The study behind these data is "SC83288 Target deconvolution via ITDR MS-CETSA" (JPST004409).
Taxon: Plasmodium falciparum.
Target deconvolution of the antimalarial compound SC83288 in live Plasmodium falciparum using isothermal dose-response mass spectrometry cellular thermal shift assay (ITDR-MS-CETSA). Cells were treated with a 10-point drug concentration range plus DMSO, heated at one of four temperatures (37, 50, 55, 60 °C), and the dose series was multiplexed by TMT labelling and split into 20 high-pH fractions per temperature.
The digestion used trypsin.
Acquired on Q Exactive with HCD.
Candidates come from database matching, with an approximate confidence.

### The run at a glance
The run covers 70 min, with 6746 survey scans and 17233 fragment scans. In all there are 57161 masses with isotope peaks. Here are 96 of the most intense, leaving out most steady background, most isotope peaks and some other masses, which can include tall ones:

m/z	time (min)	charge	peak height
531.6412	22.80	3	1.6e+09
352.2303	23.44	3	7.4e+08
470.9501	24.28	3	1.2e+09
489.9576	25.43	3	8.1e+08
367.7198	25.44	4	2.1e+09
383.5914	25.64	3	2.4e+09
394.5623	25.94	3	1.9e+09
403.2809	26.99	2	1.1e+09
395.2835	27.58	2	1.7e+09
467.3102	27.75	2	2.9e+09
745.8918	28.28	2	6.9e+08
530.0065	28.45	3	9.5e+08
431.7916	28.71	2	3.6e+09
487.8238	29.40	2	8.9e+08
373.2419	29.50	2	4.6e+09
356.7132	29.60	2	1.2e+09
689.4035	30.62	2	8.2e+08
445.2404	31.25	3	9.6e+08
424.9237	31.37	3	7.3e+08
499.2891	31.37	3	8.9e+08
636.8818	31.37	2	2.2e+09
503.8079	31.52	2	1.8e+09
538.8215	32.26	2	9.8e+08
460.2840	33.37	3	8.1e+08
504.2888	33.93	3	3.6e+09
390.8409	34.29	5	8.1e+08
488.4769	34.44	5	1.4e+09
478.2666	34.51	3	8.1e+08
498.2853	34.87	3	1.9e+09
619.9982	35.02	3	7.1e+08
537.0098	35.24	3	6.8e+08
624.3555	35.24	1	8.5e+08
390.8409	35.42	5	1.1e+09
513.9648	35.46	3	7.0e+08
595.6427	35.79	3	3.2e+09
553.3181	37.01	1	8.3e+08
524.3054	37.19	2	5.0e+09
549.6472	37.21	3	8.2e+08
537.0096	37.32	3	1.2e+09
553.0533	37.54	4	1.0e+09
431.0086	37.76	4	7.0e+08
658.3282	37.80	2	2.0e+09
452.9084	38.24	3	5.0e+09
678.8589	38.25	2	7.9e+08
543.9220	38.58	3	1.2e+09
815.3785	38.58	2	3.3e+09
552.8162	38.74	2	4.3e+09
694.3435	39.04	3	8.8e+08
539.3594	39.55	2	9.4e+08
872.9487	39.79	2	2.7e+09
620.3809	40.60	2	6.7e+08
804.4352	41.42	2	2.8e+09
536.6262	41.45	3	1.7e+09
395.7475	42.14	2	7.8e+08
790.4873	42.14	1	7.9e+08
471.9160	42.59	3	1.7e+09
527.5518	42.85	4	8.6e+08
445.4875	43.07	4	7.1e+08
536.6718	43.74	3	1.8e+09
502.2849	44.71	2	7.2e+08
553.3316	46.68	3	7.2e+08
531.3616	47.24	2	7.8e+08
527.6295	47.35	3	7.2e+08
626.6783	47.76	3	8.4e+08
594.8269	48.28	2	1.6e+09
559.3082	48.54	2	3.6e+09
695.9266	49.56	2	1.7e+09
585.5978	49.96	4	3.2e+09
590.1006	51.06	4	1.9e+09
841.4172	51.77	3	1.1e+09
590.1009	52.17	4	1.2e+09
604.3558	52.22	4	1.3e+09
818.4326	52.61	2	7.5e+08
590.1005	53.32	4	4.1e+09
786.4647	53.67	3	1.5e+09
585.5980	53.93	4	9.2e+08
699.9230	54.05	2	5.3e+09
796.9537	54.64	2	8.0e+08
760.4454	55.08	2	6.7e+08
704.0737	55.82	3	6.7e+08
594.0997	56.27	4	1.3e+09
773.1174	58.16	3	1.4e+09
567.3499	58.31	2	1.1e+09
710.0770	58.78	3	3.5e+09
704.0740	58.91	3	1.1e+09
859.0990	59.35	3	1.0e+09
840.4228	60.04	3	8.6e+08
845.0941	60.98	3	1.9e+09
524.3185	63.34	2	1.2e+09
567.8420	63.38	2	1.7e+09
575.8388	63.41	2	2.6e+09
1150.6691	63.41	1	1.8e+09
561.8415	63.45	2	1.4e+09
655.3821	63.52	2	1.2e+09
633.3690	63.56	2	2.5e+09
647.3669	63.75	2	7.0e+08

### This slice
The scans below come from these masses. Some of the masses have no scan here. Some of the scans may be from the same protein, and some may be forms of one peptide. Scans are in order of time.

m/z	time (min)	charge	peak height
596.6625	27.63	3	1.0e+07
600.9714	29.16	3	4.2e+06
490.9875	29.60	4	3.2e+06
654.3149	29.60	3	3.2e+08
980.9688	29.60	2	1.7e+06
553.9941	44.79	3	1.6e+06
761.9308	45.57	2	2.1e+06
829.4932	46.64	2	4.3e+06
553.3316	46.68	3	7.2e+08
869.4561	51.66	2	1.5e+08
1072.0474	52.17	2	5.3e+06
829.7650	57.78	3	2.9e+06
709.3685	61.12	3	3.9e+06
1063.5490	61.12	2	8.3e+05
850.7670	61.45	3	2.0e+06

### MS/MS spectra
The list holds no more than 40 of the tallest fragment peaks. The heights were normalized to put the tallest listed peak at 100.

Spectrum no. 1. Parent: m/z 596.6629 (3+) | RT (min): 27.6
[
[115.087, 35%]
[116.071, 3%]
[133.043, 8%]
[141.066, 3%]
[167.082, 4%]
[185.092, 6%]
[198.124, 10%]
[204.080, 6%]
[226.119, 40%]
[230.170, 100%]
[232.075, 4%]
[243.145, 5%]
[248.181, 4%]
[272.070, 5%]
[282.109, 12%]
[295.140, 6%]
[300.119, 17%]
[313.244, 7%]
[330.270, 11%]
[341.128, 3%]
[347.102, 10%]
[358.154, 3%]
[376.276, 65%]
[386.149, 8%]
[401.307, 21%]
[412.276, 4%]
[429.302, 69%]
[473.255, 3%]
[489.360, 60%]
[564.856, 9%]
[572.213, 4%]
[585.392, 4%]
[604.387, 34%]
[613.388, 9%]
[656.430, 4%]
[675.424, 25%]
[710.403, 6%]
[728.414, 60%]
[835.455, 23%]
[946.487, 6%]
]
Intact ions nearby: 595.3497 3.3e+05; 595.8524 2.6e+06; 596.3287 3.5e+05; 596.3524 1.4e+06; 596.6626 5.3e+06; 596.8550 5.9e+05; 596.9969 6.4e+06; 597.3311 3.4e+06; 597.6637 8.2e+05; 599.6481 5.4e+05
Best candidate: K[TMT6plex]APSDPQC[Carbamidomethyl]ADIK[TMT6plex], 65% or [TMT6plex]-KAPSDPQC[Carbamidomethyl]ADIK[TMT6plex], 30%
Source protein: Merozoite surface protein 9 (MSP9, Q8I5D2)
Peak labels, assuming the first: 133.04 Imm-C(cam); 167.08 internal PS-18; 185.09 internal PS; 198.12 internal PQ-28; 204.08 internal C[Carbamidomethyl]A-28; 226.12 internal PQ; 230.17 intact tag; 232.08 internal C[Carbamidomethyl]A; 282.11 internal PSD-18; 300.12 internal PSD; 330.27 a(1); 347.10 internal C[Carbamidomethyl]AD; 376.28 y(1); 386.15 internal PQC[Carbamidomethyl]; 401.31 a(2); 412.28 b(2)-17; 429.30 b(2); 473.26 y(6)-18^2; 489.36 y(2); 572.21 internal PQC[Carbamidomethyl]AD; 585.39 a(4); 604.39 y(3); 613.39 b(4); 675.42 y(4); 710.40 b(5)-18; 728.41 b(5); 835.46 y(5); 946.49 y(6)-17

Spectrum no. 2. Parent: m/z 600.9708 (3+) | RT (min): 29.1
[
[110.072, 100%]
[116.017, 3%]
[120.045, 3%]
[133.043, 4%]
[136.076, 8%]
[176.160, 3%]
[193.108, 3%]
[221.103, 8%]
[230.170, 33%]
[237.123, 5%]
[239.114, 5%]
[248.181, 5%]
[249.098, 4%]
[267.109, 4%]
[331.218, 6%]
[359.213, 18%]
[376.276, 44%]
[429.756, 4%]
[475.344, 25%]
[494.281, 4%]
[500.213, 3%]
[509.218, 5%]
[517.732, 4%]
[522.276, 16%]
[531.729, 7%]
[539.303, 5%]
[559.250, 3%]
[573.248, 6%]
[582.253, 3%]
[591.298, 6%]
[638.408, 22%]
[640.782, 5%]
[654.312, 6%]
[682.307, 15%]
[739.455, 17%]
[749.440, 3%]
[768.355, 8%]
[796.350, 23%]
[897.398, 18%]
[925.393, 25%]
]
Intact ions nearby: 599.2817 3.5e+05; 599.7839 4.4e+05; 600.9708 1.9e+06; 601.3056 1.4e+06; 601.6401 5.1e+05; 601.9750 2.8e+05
Best candidate: [TMT6plex]-EYC[Carbamidomethyl]NEHTYVK[TMT6plex], 99%
Source protein: Merozoite surface protein 9 (MSP9, Q8I5D2)
Peak labels: 110.07 Imm-H; 133.04 Imm-C(cam); 136.08 Imm-Y; 221.10 internal HT-18; 230.17 intact tag; 239.11 internal HT; 249.10 internal EH-18; 267.11 internal EH; 331.22 a(1); 359.21 b(1); 376.28 y(1); 429.76 y(5)-18^2; 475.34 y(2); 494.28 a(2); 522.28 b(2); 531.73 b(6)^2; 573.25 b(7)-18^2; 582.25 b(7)^2; 638.41 y(3); 654.31 a(3); 682.31 b(3); 739.46 y(4); 768.36 a(4); 796.35 b(4); 897.40 a(5); 925.39 b(5)

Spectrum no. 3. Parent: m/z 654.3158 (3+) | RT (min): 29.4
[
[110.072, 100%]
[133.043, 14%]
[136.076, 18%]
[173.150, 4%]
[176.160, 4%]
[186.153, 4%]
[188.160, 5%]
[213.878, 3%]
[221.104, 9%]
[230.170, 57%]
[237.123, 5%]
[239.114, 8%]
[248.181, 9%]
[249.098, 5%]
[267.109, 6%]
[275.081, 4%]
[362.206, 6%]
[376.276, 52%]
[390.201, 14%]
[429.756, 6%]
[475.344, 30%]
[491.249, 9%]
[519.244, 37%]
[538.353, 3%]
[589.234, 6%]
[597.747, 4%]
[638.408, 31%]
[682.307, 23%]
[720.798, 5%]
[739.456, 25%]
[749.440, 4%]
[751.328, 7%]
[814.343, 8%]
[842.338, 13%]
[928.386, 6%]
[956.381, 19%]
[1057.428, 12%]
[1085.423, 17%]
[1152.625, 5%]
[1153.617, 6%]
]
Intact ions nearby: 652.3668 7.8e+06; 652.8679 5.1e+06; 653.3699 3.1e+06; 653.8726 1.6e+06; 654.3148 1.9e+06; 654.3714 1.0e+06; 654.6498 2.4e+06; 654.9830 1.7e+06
Against scan 2, this peptide measures about 160.03 Da heavier. Shared peaks include that scan's y(1), y(2), y(3) and y(4). Shifted by that mass: that scan's b(1) to 519.24 (b(2) here), b(2) to 682.31 (b(3) here), b(3) to 842.34 (b(4) here), b(4) to 956.38 (b(5) here), b(5) to 1085.42 (b(6) here).
Best candidate: [TMT6plex]-C[Carbamidomethyl]EYC[Carbamidomethyl]NEHTYVK[TMT6plex], 99%
Source protein: Merozoite surface protein 9 (MSP9, Q8I5D2)
Peak labels: 110.07 Imm-H; 133.04 Imm-C(cam); 136.08 Imm-Y; 221.10 internal HT-18; 230.17 intact tag; 239.11 internal HT; 249.10 internal EH-18; 267.11 internal EH; 275.08 internal C[Carbamidomethyl]N; 362.21 a(1); 376.28 y(1); 390.20 b(1); 429.76 y(5)-18^2; 475.34 y(2); 491.25 a(2); 519.24 b(2); 638.41 y(3); 682.31 b(3); 739.46 y(4); 814.34 a(4); 842.34 b(4); 928.39 a(5); 956.38 b(5); 1057.43 a(6); 1085.42 b(6)

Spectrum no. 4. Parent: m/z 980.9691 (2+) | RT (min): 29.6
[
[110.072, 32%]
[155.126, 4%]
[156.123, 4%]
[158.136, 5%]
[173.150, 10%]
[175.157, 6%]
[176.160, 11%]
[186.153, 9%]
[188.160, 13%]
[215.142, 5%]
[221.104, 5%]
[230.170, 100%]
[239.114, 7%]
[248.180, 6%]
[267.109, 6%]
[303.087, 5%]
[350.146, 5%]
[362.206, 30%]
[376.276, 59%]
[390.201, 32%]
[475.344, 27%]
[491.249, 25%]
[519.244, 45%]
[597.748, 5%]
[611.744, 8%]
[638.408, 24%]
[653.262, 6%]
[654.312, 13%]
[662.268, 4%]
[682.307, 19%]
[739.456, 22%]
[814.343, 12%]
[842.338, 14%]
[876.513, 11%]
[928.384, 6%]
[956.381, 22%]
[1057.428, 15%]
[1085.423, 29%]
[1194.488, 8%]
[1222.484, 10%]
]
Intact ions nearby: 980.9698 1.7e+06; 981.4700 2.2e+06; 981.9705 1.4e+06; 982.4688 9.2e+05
Same neutral mass as scan 3, in a different charge state and at about the same time. Shared peaks include that scan's b(3), b(4), b(5), b(6), y(1), y(2), y(3) and y(4).
Best candidate: [TMT6plex]-C[Carbamidomethyl]EYC[Carbamidomethyl]NEHTYVK[TMT6plex], 99%
Source protein: Merozoite surface protein 9 (MSP9, Q8I5D2)
Peak labels: 110.07 Imm-H; 221.10 internal HT-18; 230.17 intact tag; 239.11 internal HT; 267.11 internal EH; 362.21 a(1); 376.28 y(1); 390.20 b(1); 475.34 y(2); 491.25 a(2); 519.24 b(2); 611.74 b(7)^2; 638.41 y(3); 653.26 b(8)-18^2; 654.31 a(3); 662.27 b(8)^2; 682.31 b(3); 739.46 y(4); 814.34 a(4); 842.34 b(4); 876.51 y(5); 928.38 a(5); 956.38 b(5); 1057.43 a(6); 1085.42 b(6); 1194.49 a(7); 1222.48 b(7)

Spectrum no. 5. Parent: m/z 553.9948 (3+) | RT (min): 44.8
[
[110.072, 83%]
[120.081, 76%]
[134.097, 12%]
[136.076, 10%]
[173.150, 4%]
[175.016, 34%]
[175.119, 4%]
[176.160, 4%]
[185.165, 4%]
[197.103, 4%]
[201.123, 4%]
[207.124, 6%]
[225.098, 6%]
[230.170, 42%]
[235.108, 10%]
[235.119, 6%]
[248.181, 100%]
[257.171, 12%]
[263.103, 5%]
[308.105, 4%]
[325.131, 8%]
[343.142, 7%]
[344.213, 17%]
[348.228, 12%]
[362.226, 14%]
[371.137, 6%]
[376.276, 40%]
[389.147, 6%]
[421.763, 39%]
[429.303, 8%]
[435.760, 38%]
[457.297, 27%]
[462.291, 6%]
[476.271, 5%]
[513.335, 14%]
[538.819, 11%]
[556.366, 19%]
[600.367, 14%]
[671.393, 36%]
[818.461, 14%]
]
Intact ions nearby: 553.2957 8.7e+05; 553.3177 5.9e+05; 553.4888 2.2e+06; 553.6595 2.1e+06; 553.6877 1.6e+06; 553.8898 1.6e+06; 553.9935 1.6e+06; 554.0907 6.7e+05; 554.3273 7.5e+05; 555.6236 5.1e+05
Best candidate: [TMT6plex]-NLVN[Deamidated]FLQSHK[TMT6plex] via the M+1 peak, 90%
Source protein: Merozoite surface protein 9 (MSP9, Q8I5D2)
Peak labels: 110.07 Imm-H; 120.08 Imm-F; 197.10 internal SH-28; 225.10 internal SH; 230.17 intact tag; 235.11 internal N[Deamidated]F-28; 257.17 y(2)^2; 263.10 internal N[Deamidated]F; 344.21 b(1); 376.28 y(1); 429.30 a(2); 457.30 b(2); 513.34 y(2); 556.37 b(3); 600.37 y(3); 671.39 b(4); 818.46 b(5)

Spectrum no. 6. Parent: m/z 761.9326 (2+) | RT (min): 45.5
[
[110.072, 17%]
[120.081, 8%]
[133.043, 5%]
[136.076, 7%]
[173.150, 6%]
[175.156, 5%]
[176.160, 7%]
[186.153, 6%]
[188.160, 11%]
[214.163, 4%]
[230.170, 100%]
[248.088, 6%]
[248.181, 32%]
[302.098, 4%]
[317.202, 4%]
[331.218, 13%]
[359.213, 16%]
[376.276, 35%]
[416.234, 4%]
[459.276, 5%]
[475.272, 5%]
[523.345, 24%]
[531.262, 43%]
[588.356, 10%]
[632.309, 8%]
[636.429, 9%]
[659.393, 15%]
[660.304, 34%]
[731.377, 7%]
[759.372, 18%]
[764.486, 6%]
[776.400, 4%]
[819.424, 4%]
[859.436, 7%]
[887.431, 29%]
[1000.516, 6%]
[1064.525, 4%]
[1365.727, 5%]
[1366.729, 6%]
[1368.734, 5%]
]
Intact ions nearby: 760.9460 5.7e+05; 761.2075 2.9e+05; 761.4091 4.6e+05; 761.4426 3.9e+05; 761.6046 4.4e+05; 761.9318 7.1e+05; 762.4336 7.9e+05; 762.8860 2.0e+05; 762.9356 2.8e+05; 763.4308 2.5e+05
Best candidate: [TMT6plex]-EGDEVQIFK[TMT6plex], 99%
Source protein: Major facilitator superfamily-related transporter, putative (PF3D7_0914700, Q8I305)
Peak labels: 120.08 Imm-F; 230.17 intact tag; 302.10 internal GDE; 331.22 a(1); 359.21 b(1); 376.28 y(1); 416.23 b(2); 523.35 y(2); 531.26 b(3); 632.31 a(4); 636.43 y(3); 660.30 b(4); 731.38 a(5); 759.37 b(5); 764.49 y(4); 859.44 a(6); 887.43 b(6); 1000.52 b(7)

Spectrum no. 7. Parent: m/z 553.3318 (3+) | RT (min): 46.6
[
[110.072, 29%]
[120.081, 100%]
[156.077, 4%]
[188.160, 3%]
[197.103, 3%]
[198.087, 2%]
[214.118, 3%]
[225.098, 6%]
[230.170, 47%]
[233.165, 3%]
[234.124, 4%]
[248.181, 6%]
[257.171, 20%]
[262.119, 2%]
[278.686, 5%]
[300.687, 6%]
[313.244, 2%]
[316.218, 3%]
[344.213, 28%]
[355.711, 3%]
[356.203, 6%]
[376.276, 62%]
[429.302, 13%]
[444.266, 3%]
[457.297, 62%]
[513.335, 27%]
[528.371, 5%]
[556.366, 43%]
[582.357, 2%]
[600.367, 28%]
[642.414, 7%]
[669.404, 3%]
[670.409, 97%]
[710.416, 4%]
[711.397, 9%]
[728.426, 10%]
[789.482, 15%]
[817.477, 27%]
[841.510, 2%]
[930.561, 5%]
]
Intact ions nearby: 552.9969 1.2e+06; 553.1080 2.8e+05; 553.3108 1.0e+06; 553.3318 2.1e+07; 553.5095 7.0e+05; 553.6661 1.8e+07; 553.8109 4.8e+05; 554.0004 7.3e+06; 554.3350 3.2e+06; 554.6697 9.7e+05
Best candidate: [TMT6plex]-NLVNFLQSHK[TMT6plex], 99%
Source protein: Merozoite surface protein 9 (MSP9, Q8I5D2)
Peak labels: 110.07 Imm-H; 120.08 Imm-F; 197.10 internal SH-28; 214.12 internal VN; 225.10 internal SH; 230.17 intact tag; 234.12 internal NF-28; 257.17 y(2)^2; 262.12 internal NF; 300.69 y(3)^2; 316.22 a(1); 344.21 b(1); 355.71 y(4)-18^2; 356.20 y(4)-17^2; 376.28 y(1); 429.30 a(2); 457.30 b(2); 513.34 y(2); 528.37 a(3); 556.37 b(3); 582.36 y(3)-18; 600.37 y(3); 642.41 a(4); 670.41 b(4); 710.42 y(4)-18; 711.40 y(4)-17; 728.43 y(4); 789.48 a(5); 817.48 b(5); 841.51 y(5); 930.56 b(6)

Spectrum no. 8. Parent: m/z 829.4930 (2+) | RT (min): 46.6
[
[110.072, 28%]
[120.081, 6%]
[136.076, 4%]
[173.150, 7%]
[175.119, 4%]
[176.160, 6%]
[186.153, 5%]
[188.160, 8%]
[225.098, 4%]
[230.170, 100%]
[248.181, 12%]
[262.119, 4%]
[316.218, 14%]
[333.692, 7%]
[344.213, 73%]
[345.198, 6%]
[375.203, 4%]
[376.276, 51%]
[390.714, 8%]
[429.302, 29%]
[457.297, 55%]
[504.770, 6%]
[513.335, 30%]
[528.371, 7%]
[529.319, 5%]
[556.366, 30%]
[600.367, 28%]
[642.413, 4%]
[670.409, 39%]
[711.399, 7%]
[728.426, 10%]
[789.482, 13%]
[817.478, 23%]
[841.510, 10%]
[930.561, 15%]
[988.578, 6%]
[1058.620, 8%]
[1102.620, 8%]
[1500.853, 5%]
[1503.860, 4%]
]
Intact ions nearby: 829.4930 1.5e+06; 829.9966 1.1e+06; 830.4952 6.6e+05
The same neutral mass as scan 7, in a different charge state and at about the same time. Shared peaks include scan 7's b(4), b(5), b(6), y(1), y(2), y(3), y(4) and y(5).
Best candidate: [TMT6plex]-NLVNFLQSHK[TMT6plex], 99%
Source protein: Merozoite surface protein 9 (MSP9, Q8I5D2)
Peak labels: 110.07 Imm-H; 120.08 Imm-F; 225.10 internal SH; 230.17 intact tag; 262.12 internal NF; 316.22 a(1); 344.21 b(1); 375.20 internal NFL; 376.28 y(1); 429.30 a(2); 457.30 b(2); 513.34 y(2); 528.37 a(3); 556.37 b(3); 600.37 y(3); 642.41 a(4); 670.41 b(4); 711.40 y(4)-17; 728.43 y(4); 789.48 a(5); 817.48 b(5); 841.51 y(5); 930.56 b(6); 988.58 y(6); 1058.62 b(7); 1102.62 y(7)

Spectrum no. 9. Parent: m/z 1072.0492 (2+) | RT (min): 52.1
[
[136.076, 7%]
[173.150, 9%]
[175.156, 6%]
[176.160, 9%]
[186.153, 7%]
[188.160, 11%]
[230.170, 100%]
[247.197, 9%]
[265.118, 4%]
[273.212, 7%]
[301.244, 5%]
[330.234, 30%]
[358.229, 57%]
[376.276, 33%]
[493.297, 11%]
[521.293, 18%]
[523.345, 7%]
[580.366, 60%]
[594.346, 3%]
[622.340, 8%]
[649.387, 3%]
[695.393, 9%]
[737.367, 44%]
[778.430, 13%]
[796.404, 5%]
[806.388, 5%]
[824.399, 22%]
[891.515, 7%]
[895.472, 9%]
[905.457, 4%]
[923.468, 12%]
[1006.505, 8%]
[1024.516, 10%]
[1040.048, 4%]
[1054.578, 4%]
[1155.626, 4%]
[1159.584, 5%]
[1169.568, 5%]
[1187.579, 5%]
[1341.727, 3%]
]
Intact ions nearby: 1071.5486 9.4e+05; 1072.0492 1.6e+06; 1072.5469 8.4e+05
Best candidate: [TMT6plex]-QYTDSVTYLM[Oxidation]DGFK[TMT6plex] via the M+1 peak, 99%
Source protein: Merozoite surface protein 9 (MSP9, Q8I5D2)
Peak labels: 136.08 Imm-Y; 230.17 intact tag; 265.12 internal YT; 330.23 a(1); 358.23 b(1); 376.28 y(1); 493.30 a(2); 521.29 b(2); 523.35 y(2); 580.37 y(3); 594.35 a(3); 622.34 b(3); 695.39 y(4); 737.37 b(4); 778.43 y(5)-64; 796.40 a(5); 806.39 b(5)-18; 824.40 b(5); 891.52 y(6)-64; 895.47 a(6); 905.46 b(6)-18; 923.47 b(6); 1006.51 b(7)-18; 1024.52 b(7); 1054.58 y(7)-64; 1155.63 y(8)-64; 1159.58 a(8); 1169.57 b(8)-18; 1187.58 b(8); 1341.73 y(10)-64

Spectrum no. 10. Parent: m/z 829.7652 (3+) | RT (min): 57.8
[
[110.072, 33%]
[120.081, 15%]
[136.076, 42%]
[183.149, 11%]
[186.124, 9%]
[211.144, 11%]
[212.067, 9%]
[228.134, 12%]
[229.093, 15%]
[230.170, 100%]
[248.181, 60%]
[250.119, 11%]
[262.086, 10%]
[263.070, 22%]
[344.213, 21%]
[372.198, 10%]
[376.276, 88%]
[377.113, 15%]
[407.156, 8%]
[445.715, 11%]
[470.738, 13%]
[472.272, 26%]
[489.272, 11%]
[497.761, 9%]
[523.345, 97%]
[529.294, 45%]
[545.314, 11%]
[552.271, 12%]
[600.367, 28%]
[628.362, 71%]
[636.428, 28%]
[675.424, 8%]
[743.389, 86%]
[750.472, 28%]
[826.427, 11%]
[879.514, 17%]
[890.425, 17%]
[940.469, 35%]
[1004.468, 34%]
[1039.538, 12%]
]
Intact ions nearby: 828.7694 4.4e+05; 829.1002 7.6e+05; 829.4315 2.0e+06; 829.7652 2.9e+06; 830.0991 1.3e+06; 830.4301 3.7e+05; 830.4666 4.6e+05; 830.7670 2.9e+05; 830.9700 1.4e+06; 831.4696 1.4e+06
Best candidate: [TMT6plex]-NQGVDM[Oxidation]NVLNNYENLFK[TMT6plex] via the M+1 peak, 98%
Source protein: Merozoite surface protein 9 (MSP9, Q8I5D2)
Peak labels: 120.08 Imm-F; 136.08 Imm-Y; 228.13 internal LN; 229.09 internal NN; 230.17 intact tag; 262.09 internal M[Oxidation]N; 263.07 internal DM[Oxidation]; 344.21 b(1); 376.28 y(1); 377.11 internal DM[Oxidation]N; 407.16 internal NYE; 472.27 b(2); 523.35 y(2); 529.29 b(3); 600.37 a(4); 628.36 b(4); 636.43 y(3); 743.39 b(5); 750.47 y(4); 826.43 b(6)-64; 879.51 y(5); 890.43 b(6); 940.47 b(7)-64; 1004.47 b(7); 1039.54 b(8)-64

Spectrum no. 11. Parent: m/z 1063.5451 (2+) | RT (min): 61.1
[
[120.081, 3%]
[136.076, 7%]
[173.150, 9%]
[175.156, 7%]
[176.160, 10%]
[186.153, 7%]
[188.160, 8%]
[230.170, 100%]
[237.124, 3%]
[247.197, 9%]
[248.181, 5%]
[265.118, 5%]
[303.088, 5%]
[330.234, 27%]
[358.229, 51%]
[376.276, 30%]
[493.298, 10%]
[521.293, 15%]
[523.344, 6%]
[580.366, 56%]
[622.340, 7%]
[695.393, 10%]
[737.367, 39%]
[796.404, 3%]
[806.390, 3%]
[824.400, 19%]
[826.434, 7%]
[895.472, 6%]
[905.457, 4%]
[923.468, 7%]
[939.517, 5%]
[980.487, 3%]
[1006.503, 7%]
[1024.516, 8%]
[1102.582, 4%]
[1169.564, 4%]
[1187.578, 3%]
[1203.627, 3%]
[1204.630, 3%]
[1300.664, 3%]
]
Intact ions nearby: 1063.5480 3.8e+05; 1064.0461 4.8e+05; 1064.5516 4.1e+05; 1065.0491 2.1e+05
Best candidate: [TMT6plex]-QYTDSVTYLMDGFK[TMT6plex], 99%
Source protein: Merozoite surface protein 9 (MSP9, Q8I5D2)
Peak labels: 120.08 Imm-F; 136.08 Imm-Y; 230.17 intact tag; 237.12 internal YT-28; 265.12 internal YT; 330.23 a(1); 358.23 b(1); 376.28 y(1); 493.30 a(2); 521.29 b(2); 523.34 y(2); 580.37 y(3); 622.34 b(3); 695.39 y(4); 737.37 b(4); 796.40 a(5); 806.39 b(5)-18; 824.40 b(5); 826.43 y(5); 895.47 a(6); 905.46 b(6)-18; 923.47 b(6); 939.52 y(6); 1006.50 b(7)-18; 1024.52 b(7); 1102.58 y(7); 1169.56 b(8)-18; 1187.58 b(8); 1203.63 y(8); 1204.63 y(8)+i; 1300.66 b(9)

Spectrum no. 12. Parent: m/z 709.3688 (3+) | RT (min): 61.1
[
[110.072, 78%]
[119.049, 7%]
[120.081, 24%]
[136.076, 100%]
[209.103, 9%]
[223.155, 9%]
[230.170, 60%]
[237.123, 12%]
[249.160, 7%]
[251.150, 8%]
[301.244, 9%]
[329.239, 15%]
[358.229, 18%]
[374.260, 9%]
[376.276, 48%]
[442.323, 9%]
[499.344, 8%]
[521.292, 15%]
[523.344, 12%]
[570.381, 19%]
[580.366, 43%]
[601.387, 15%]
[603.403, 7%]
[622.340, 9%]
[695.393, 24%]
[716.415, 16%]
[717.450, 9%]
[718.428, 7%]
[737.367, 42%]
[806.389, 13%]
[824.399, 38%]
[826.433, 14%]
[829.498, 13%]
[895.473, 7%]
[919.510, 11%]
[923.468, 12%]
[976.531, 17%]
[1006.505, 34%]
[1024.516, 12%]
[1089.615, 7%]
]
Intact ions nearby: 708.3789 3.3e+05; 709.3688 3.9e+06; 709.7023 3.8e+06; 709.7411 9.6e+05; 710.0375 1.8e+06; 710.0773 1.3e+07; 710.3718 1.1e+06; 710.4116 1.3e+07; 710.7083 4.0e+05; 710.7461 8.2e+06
The same neutral mass as scan 11, in a different charge state and at about the same time. The peaks in common include that scan's b(5), b(6), b(7), y(1), y(2), y(3), y(4) and y(5).
Best candidate: [TMT6plex]-QYTDSVTYLMDGFK[TMT6plex], 99%
Source protein: Merozoite surface protein 9 (MSP9, Q8I5D2)
Peak labels: 120.08 Imm-F; 136.08 Imm-Y; 230.17 intact tag; 358.23 b(1); 376.28 y(1); 521.29 b(2); 523.34 y(2); 580.37 y(3); 622.34 b(3); 695.39 y(4); 737.37 b(4); 806.39 b(5)-18; 824.40 b(5); 826.43 y(5); 895.47 a(6); 923.47 b(6); 1006.51 b(7)-18; 1024.52 b(7)

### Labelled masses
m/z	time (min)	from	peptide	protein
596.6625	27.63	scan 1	K[TMT6plex]APSDPQC[Carbamidomethyl]ADIK[TMT6plex] (site uncertain)	MSP9
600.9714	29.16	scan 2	[TMT6plex]-EYC[Carbamidomethyl]NEHTYVK[TMT6plex]	MSP9
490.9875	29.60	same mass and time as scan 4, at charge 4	[TMT6plex]-C[Carbamidomethyl]EYC[Carbamidomethyl]NEHTYVK[TMT6plex]	MSP9
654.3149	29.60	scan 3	[TMT6plex]-C[Carbamidomethyl]EYC[Carbamidomethyl]NEHTYVK[TMT6plex]	MSP9
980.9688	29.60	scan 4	[TMT6plex]-C[Carbamidomethyl]EYC[Carbamidomethyl]NEHTYVK[TMT6plex]	MSP9
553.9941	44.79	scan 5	[TMT6plex]-NLVN[Deamidated]FLQSHK[TMT6plex] via the M+1 peak	MSP9
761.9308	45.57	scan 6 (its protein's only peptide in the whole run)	[TMT6plex]-EGDEVQIFK[TMT6plex]	Major facilitator superfamily-related transporter, putative (Q8I305) (rests on one peptide)
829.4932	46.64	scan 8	[TMT6plex]-NLVNFLQSHK[TMT6plex]	MSP9
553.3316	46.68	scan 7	[TMT6plex]-NLVNFLQSHK[TMT6plex]	MSP9
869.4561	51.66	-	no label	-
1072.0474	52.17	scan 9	[TMT6plex]-QYTDSVTYLM[Oxidation]DGFK[TMT6plex] via the M+1 peak	MSP9
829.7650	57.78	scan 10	[TMT6plex]-NQGVDM[Oxidation]NVLNNYENLFK[TMT6plex] via the M+1 peak	MSP9
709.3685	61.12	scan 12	[TMT6plex]-QYTDSVTYLMDGFK[TMT6plex]	MSP9
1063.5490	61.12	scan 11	[TMT6plex]-QYTDSVTYLMDGFK[TMT6plex]	MSP9
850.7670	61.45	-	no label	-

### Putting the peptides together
- Scans 1, 2, 3, 4, 5, 7, 8, 9, 10, 11 and 12: 6 peptides of Merozoite surface protein 9 (MSP9, Q8I5D2). These scans cover residues 29-45, 49-59, 62-73, 84-97 and 116-125 of its 743 residues.